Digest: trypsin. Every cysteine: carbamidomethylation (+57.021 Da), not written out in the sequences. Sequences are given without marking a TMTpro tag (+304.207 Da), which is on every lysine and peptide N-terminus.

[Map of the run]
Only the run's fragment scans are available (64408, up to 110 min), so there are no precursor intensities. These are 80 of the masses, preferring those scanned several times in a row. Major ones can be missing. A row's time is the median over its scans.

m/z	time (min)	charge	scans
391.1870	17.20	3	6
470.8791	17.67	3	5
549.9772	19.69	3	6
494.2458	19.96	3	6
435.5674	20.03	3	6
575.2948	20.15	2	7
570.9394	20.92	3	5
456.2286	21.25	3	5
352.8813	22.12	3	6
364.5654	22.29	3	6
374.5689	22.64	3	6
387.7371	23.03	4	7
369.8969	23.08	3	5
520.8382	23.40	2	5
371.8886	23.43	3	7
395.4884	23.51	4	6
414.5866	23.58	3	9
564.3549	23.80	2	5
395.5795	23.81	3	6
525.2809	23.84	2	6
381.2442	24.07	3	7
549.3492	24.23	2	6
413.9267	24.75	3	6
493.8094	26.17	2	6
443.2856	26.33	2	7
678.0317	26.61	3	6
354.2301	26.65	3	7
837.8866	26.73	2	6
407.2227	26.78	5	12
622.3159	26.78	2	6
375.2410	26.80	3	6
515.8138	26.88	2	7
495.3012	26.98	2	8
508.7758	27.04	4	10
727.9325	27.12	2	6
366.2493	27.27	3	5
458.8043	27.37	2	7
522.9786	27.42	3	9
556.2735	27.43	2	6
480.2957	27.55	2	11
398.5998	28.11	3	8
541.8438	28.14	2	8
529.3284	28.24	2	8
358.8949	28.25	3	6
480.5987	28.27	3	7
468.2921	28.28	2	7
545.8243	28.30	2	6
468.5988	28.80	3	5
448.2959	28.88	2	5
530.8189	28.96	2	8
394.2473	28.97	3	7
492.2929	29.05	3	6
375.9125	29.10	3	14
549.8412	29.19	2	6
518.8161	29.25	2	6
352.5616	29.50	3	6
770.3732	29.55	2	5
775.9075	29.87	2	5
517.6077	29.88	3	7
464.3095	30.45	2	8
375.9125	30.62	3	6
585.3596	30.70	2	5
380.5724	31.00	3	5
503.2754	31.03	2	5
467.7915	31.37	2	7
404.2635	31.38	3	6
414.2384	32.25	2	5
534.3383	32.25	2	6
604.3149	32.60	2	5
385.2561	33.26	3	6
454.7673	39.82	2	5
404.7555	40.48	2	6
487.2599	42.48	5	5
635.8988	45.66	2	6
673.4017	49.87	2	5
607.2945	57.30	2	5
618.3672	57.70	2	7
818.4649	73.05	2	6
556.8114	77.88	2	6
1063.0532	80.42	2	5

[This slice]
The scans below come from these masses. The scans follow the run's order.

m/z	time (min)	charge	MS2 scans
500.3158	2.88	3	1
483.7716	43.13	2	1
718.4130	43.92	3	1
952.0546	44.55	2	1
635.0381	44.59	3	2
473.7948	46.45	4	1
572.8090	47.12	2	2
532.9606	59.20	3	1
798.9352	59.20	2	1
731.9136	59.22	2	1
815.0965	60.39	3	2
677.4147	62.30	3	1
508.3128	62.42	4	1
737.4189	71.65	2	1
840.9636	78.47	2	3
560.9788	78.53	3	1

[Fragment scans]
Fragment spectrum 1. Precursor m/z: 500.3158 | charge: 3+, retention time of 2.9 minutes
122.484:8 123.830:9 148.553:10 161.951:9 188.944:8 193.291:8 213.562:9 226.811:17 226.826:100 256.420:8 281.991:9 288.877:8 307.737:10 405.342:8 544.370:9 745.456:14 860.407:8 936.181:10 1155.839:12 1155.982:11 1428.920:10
Match: unassigned

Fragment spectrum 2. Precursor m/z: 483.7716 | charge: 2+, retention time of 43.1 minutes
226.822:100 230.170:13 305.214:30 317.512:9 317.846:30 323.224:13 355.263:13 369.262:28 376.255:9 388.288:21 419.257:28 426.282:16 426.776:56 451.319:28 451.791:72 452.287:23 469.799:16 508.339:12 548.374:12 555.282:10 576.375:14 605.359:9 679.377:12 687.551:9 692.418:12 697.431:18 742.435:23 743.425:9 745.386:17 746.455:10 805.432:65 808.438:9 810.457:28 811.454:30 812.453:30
Match: unassigned

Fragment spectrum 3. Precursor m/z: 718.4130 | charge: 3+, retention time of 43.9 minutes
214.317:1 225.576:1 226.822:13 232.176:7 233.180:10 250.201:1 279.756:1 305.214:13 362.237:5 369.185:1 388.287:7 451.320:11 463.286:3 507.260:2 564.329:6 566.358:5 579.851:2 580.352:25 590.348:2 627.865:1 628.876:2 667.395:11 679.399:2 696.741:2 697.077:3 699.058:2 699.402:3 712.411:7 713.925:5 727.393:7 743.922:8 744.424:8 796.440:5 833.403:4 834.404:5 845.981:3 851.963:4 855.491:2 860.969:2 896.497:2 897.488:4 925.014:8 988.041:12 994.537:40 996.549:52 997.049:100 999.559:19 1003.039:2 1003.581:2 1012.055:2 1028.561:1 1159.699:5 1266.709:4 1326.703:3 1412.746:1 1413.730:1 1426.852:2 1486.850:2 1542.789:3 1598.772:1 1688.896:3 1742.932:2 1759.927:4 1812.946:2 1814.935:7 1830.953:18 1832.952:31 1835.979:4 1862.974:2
Match: GTTYKPTESEK (near certain)
Annotation: {"whole tag": 305.214, "b1": 362.237, "y1": 451.320, "b2": 463.286, "b3": 564.329, "b6^2": 628.876, "y3": 667.395, "b7^2": 679.399, "a4": 699.402, "p-H2O^3": 712.411, "y7^2": 713.925, "b4": 727.393, "b8^2": 743.922, "b8^2 isotope": 744.424, "y4": 796.440, "y9^2": 845.981, "b10^2": 851.963, "y10^2": 896.497, "y5": 897.488, "y6": 994.537, "b5": 1159.699, "y7": 1426.852, "b8": 1486.850}

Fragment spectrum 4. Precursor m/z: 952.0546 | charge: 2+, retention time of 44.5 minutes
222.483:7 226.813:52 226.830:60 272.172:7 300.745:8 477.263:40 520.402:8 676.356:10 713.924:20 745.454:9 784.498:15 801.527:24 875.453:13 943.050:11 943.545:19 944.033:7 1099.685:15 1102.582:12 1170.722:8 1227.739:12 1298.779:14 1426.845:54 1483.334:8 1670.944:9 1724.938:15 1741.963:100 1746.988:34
Match: GDGAAGAALNPKPR (near certain)
Annotation: {"y2": 272.172, "b2": 477.263, "b5": 676.356, "y12^2": 713.924, "y4-NH3": 784.498, "y4": 801.527, "b8": 875.453, "p-H2O^2": 943.050, "p-NH3^2": 943.545, "y7": 1099.685, "b10": 1102.582, "y8": 1170.722, "y9": 1227.739, "y10": 1298.779, "y12": 1426.845}

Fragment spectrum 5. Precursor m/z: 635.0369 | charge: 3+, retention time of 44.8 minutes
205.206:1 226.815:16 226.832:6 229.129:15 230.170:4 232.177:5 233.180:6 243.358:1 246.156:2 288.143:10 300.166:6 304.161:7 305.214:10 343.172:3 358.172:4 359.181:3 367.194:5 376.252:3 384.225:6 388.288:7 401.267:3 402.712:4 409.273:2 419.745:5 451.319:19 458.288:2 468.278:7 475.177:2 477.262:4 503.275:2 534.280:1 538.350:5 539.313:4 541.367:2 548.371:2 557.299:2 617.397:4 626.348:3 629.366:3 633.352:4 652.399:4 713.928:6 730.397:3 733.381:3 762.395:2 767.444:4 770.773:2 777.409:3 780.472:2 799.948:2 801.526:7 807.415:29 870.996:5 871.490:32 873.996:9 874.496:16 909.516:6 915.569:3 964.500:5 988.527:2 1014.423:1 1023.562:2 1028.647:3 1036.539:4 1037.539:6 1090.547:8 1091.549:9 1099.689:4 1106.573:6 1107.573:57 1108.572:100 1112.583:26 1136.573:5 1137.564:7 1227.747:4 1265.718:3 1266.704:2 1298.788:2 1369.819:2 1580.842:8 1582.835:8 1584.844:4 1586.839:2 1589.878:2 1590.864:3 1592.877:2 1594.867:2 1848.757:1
Same neutral mass as scan 4, in a different charge state and at about the same time. Shared peaks include that scan's b2, y4, y7, y9, y10 and y12^2.
Match: GDGAAGAALNPKPR (very likely)
Annotation: {"whole tag": 305.214, "y4^2": 401.267, "y5^2": 458.288, "b2": 477.262, "b3": 534.280, "p-NH3^3": 629.366, "y12^2": 713.928, "b6": 733.381, "y4": 801.526, "y5": 915.569, "b9": 988.527, "y6": 1028.647, "y7": 1099.689, "y9": 1227.747, "y10": 1298.788, "y11": 1369.819}

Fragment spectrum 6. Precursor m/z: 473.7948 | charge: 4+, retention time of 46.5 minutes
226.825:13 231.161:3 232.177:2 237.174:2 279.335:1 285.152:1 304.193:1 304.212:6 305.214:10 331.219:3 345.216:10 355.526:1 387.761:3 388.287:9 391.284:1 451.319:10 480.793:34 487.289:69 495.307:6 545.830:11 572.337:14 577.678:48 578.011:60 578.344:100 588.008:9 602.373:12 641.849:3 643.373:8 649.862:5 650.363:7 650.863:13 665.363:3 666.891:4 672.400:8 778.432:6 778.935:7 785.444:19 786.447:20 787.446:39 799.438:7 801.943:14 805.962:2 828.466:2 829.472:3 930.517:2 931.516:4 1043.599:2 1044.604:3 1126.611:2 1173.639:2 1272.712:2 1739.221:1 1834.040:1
Match: RVEITGPVERK (near certain)
Annotation: {"b1^2": 231.161, "y2^2": 304.212, "whole tag": 305.214, "b3^2": 345.216, "y1": 451.319, "b6^2": 480.793, "y6^2": 495.307, "y7^2": 545.830, "y8^2": 602.373, "b9^2": 643.373, "y9^2": 666.891, "b3-NH3": 672.400}

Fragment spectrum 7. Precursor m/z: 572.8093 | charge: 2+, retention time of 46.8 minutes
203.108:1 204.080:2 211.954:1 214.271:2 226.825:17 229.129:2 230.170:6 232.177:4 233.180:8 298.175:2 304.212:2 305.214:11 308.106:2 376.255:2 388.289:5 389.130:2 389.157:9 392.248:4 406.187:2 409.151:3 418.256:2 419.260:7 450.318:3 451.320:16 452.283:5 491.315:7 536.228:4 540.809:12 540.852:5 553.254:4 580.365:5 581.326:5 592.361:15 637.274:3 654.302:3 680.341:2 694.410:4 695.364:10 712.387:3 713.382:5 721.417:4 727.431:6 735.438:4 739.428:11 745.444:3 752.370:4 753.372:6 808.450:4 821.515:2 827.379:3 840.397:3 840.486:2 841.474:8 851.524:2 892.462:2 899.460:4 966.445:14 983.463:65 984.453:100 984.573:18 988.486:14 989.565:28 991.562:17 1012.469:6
Match: SVTFCAR (very likely)
Annotation: {"y2-NH3": 229.129, "whole tag": 305.214, "y3-NH3": 389.157, "b1": 392.248, "y3": 406.187, "b2": 491.315, "y4-NH3": 536.228, "y4": 553.254, "b3": 592.361, "y5-NH3": 637.274, "y5": 654.302, "b4-H2O": 721.417, "b4": 739.428, "y6": 753.372, "b5": 899.460}

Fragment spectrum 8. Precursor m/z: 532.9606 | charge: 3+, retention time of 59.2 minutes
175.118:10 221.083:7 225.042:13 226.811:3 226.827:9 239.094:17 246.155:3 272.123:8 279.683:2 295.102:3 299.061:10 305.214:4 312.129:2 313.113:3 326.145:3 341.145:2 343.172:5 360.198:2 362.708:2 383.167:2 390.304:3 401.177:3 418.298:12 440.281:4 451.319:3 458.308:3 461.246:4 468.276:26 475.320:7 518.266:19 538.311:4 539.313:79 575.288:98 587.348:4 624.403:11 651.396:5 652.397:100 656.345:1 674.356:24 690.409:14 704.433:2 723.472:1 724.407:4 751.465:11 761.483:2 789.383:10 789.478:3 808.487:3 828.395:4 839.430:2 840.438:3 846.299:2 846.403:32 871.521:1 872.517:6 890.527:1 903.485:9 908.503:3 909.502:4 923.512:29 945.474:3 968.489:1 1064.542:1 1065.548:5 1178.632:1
Match: YALVGDVGGTNAR (near certain)
Annotation: {"y1": 175.118, "y2": 246.155, "int VGD": 272.123, "whole tag": 305.214, "y3-NH3": 343.172, "y3": 360.198, "a1": 440.281, "y4": 461.246, "b1": 468.276, "y5": 518.266, "b2": 539.313, "y6": 575.288, "a3": 624.403, "b3": 652.397, "y7-H2O": 656.345, "y7": 674.356, "a4": 723.472, "b4": 751.465, "y8": 789.383, "b5": 808.487, "y9-H2O": 828.395, "y9": 846.403, "b6": 923.512, "y10": 945.474}

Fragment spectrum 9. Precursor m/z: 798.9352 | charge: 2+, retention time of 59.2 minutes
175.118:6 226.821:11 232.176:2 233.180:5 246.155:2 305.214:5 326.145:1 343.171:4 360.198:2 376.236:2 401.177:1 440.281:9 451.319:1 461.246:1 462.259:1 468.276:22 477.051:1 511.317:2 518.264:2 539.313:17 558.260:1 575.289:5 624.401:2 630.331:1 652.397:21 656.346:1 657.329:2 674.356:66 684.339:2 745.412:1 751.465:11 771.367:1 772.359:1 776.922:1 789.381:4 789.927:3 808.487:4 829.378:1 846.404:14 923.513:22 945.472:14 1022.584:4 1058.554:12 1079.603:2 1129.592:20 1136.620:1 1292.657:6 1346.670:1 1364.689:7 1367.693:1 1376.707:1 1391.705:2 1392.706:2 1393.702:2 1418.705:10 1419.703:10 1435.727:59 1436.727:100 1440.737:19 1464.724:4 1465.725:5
Same neutral mass as scan 8, at another charge and at about the same time. Recurring here: that scan's y3, y4, y5, y6, y7, y8, y9 and y10.
Match: YALVGDVGGTNAR (near certain)
Annotation: {"y1": 175.118, "y2": 246.155, "whole tag": 305.214, "y3-NH3": 343.171, "y3": 360.198, "a1": 440.281, "y4": 461.246, "b1": 468.276, "a2": 511.317, "y5": 518.264, "b2": 539.313, "y6-NH3": 558.260, "y6": 575.289, "a3": 624.401, "b3": 652.397, "y7-H2O": 656.346, "y7-NH3": 657.329, "y7": 674.356, "b4": 751.465, "y8-H2O": 771.367, "y8-NH3": 772.359, "y8": 789.381, "p-H2O^2": 789.927, "b5": 808.487, "y9-NH3": 829.378, "y9": 846.404, "b6": 923.513, "y10": 945.472, "b7": 1022.584, "y11": 1058.554, "b8": 1079.603, "y12": 1129.592, "b9": 1136.620}

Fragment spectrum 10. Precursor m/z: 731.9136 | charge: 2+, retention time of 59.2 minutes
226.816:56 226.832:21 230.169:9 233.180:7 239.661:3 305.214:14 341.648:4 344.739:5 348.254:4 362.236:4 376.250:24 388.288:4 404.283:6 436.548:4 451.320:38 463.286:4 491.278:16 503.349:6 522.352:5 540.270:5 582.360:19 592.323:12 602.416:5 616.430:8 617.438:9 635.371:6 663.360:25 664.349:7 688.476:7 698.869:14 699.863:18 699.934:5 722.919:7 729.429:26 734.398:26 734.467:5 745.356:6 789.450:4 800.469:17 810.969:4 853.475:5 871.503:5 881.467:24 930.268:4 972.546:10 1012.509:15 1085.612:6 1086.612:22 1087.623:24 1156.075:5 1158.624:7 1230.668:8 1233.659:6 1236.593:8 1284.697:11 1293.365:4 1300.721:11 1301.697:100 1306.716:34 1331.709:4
Match: GETAAFMK (near certain)
Annotation: {"whole tag": 305.214, "b1": 362.236, "y1": 451.320, "a2": 463.286, "b2": 491.278, "y2": 582.360, "b3": 592.323, "a4": 635.371, "b4": 663.360, "y3": 729.429, "b5": 734.398, "y4": 800.469, "a6": 853.475, "y5": 871.503, "b6": 881.467, "y6": 972.546, "b7": 1012.509}

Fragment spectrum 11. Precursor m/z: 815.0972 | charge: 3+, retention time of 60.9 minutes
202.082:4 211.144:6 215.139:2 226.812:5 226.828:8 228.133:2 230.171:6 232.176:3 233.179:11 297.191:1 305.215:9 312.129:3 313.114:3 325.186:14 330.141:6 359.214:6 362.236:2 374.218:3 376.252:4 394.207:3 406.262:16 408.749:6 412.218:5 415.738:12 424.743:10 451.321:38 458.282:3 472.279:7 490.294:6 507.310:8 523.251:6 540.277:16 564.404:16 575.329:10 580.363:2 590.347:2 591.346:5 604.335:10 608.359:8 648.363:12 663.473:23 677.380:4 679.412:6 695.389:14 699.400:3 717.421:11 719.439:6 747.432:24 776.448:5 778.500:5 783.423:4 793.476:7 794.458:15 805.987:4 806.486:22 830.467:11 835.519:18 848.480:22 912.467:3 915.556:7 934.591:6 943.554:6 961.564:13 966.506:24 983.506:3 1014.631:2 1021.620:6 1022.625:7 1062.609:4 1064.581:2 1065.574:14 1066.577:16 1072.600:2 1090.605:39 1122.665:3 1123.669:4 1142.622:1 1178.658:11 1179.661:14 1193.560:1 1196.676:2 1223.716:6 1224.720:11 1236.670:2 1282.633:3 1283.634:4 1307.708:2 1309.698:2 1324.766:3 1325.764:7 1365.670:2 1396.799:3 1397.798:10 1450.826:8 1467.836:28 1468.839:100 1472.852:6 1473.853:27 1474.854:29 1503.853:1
Match: NANLVVVM[Oxidation]GGNAAEAHPVGFR (very likely)
Annotation: {"whole tag": 305.215, "b2-H2O": 472.279, "b2": 490.294, "y5": 575.329, "b3": 604.335, "b4": 717.421, "y7": 783.423, "y8": 912.467, "b6": 915.556, "y9": 983.506, "b7": 1014.631, "y13": 1282.633, "y13 isotope": 1283.634, "y14-CH4SO": 1365.670}
Looks chimeric with: TTTSVGDVLK, 2+, precursor 814.99. Ions: y1 451.321, b2 507.310, y2 564.404, b3 608.359, y3 663.473, b4 695.389, y4 778.500, b5 794.458, y5 835.519, y6 934.591, b7 966.506, y7 1021.620, b8 1065.574, y8 1122.665, b9 1178.658, y9 1223.716

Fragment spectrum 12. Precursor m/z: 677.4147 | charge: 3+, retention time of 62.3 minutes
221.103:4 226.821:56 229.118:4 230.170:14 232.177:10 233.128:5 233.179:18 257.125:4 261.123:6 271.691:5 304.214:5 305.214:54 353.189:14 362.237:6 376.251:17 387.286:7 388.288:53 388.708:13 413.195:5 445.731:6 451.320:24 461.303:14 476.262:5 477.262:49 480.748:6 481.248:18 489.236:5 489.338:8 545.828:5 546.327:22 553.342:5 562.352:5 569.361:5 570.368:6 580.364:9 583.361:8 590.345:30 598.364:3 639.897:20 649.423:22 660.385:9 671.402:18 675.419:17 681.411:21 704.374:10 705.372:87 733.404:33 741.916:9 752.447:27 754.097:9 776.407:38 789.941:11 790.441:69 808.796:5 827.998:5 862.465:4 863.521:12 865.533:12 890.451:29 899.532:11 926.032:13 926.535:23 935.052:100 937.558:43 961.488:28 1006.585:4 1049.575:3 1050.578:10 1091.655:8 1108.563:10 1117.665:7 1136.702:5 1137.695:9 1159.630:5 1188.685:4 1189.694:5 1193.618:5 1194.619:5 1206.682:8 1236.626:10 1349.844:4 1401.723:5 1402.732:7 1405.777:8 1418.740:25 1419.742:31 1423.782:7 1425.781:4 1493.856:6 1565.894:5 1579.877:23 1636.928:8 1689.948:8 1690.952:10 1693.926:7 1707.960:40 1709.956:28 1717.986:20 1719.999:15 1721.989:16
Match: ALEDKLATEK (near certain)
Annotation: {"whole tag": 305.214, "b1": 376.251, "y1": 451.320, "b2": 489.338, "y2-H2O": 562.352, "y2": 580.364, "b5^2": 583.361, "b6^2": 639.897, "y6^2": 649.423, "b7^2": 675.419, "y3": 681.411, "b4": 733.404, "y4": 752.447, "y9^2": 827.998, "y5": 865.533, "b7": 1349.844}
Looks chimeric with: GDIDANAFQHKPYLDQQLKDR, 5+, precursor 677.77. Ions: b2 477.262, b3 590.345, b4 705.372, b5 776.407, b6 890.451, b7 961.488, y6 1091.655, b8 1108.563, y7 1206.682, b9 1236.626, y10 1579.877

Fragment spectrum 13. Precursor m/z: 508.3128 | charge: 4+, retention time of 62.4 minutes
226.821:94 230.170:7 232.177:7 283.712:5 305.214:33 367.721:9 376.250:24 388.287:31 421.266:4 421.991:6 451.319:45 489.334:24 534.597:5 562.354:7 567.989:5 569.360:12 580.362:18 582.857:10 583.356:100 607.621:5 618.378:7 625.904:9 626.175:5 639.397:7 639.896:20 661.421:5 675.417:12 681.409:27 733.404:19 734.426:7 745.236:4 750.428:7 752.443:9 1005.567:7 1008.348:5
The same neutral mass as scan 12, in a different charge state and at about the same time. The peaks in common include scan 12's b4, b5^2, b6^2, b7^2, y1, y2, y3 and y4.
Match: ALEDKLATEK (near certain)
Annotation: {"whole tag": 305.214, "y4-H2O^2": 367.721, "b1": 376.250, "y1": 451.319, "b2": 489.334, "y2-H2O": 562.354, "y2": 580.362, "b5^2": 583.356, "b3": 618.378, "b6^2": 639.896, "int DKL": 661.421, "b7^2": 675.417, "y3": 681.409, "b4": 733.404, "y4": 752.443}

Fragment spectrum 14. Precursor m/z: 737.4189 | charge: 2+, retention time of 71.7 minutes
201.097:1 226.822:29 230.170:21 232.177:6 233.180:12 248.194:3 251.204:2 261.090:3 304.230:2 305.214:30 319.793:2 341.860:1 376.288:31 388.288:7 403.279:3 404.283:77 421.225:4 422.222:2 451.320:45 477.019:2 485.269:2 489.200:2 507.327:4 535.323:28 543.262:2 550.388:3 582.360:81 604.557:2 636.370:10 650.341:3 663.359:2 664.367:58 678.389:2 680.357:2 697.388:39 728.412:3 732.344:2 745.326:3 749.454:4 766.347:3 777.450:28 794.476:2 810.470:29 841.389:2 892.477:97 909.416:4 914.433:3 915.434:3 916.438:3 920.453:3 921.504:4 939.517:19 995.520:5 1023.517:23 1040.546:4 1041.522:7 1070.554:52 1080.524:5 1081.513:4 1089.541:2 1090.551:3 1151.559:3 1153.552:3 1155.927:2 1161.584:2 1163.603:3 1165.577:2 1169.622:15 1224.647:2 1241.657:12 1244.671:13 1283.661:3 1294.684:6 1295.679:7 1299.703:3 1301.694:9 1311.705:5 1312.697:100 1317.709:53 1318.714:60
Match: VMELDMK (near certain)
Annotation: {"int ME": 261.090, "whole tag": 305.214, "a1": 376.288, "b1": 404.283, "y1": 451.320, "int MELD": 489.200, "a2": 507.327, "b2": 535.323, "y2": 582.360, "a3": 636.370, "b3": 664.367, "y3-NH3": 680.357, "y3": 697.388, "p-H2O^2": 728.412, "a4": 749.454, "b4": 777.450, "y4": 810.470, "b5": 892.477, "y5-H2O": 921.504, "y5": 939.517, "a6": 995.520, "b6": 1023.517, "y6": 1070.554}

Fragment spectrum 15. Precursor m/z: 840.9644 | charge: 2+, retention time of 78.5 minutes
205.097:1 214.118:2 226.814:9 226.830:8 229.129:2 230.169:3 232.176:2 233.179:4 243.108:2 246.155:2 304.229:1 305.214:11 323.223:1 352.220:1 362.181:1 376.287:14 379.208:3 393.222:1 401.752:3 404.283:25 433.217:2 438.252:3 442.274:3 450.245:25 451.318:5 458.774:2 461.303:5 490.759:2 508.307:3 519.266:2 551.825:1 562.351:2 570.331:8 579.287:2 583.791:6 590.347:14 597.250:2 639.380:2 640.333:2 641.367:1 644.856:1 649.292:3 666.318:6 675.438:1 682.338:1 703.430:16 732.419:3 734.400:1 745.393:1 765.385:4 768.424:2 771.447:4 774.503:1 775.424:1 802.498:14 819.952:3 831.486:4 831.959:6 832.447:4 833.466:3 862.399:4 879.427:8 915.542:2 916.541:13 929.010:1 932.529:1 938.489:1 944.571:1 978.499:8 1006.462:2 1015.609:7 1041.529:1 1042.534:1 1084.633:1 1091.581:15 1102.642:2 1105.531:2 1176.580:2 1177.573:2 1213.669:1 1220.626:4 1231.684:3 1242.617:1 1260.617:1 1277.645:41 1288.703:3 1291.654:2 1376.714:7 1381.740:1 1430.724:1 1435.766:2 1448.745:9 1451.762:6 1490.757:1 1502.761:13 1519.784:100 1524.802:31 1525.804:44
Match: VGELVNVSEGFAR (near certain)
Annotation: {"int GF": 205.097, "int VN": 214.118, "y2-NH3": 229.129, "y2": 246.155, "whole tag": 305.214, "a1": 376.287, "y3": 393.222, "b1": 404.283, "y4-NH3": 433.217, "y4": 450.245, "b2": 461.303, "a3": 562.351, "y5": 579.287, "b3": 590.347, "y6-NH3": 649.292, "y6": 666.318, "a4": 675.438, "b4": 703.430, "y7": 765.385, "a5": 774.503, "b5": 802.498, "p-H2O^2": 831.959, "p-NH3^2": 832.447, "y8-NH3": 862.399, "y8": 879.427, "b6": 916.541, "y9": 978.499, "b7": 1015.609, "b8-H2O": 1084.633, "y10": 1091.581, "b8": 1102.642, "b9-H2O": 1213.669, "y11": 1220.626, "b9": 1231.684, "y12-NH3": 1260.617, "y12": 1277.645, "b10": 1288.703, "b11": 1435.766}

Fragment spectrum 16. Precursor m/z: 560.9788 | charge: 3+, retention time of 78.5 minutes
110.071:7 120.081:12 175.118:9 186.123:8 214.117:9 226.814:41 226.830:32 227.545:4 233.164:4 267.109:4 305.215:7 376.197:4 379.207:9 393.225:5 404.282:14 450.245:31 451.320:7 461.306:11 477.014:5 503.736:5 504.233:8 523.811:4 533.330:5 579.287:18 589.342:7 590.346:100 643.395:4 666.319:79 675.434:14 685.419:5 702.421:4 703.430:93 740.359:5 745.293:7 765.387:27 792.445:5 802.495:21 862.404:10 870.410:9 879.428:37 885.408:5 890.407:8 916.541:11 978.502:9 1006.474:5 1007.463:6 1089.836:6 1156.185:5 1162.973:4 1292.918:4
The same neutral mass as scan 15, at another charge and at about the same time. The peaks in common include scan 15's b6, y3, y4, y5, y6, y7, y8 and y9.
Match: VGELVNVSEGFAR (near certain)
Annotation: {"imm(F)": 120.081, "y1": 175.118, "int VN-CO": 186.123, "int VN": 214.117, "whole tag": 305.215, "y3-NH3": 376.197, "y3": 393.225, "b1": 404.282, "y4": 450.245, "b2": 461.306, "y5": 579.287, "b3": 590.346, "y6": 666.319, "a4": 675.434, "b4-H2O": 685.419, "b4": 703.430, "y7": 765.387, "b5": 802.495, "y8-NH3": 862.404, "y8": 879.428, "b6": 916.541, "y9": 978.502}

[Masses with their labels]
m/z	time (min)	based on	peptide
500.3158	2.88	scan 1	not assigned
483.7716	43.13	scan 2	not assigned
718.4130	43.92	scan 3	GTTYKPTESEK
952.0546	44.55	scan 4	GDGAAGAALNPKPR
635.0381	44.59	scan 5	GDGAAGAALNPKPR
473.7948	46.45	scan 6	RVEITGPVERK
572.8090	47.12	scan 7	SVTFCAR
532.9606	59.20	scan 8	YALVGDVGGTNAR
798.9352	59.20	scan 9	YALVGDVGGTNAR
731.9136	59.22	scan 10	GETAAFMK
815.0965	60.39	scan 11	NANLVVVM[Oxidation]GGNAAEAHPVGFR
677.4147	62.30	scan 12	ALEDKLATEK
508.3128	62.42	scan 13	ALEDKLATEK
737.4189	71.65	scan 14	VMELDMK
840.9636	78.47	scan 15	VGELVNVSEGFAR
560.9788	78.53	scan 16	VGELVNVSEGFAR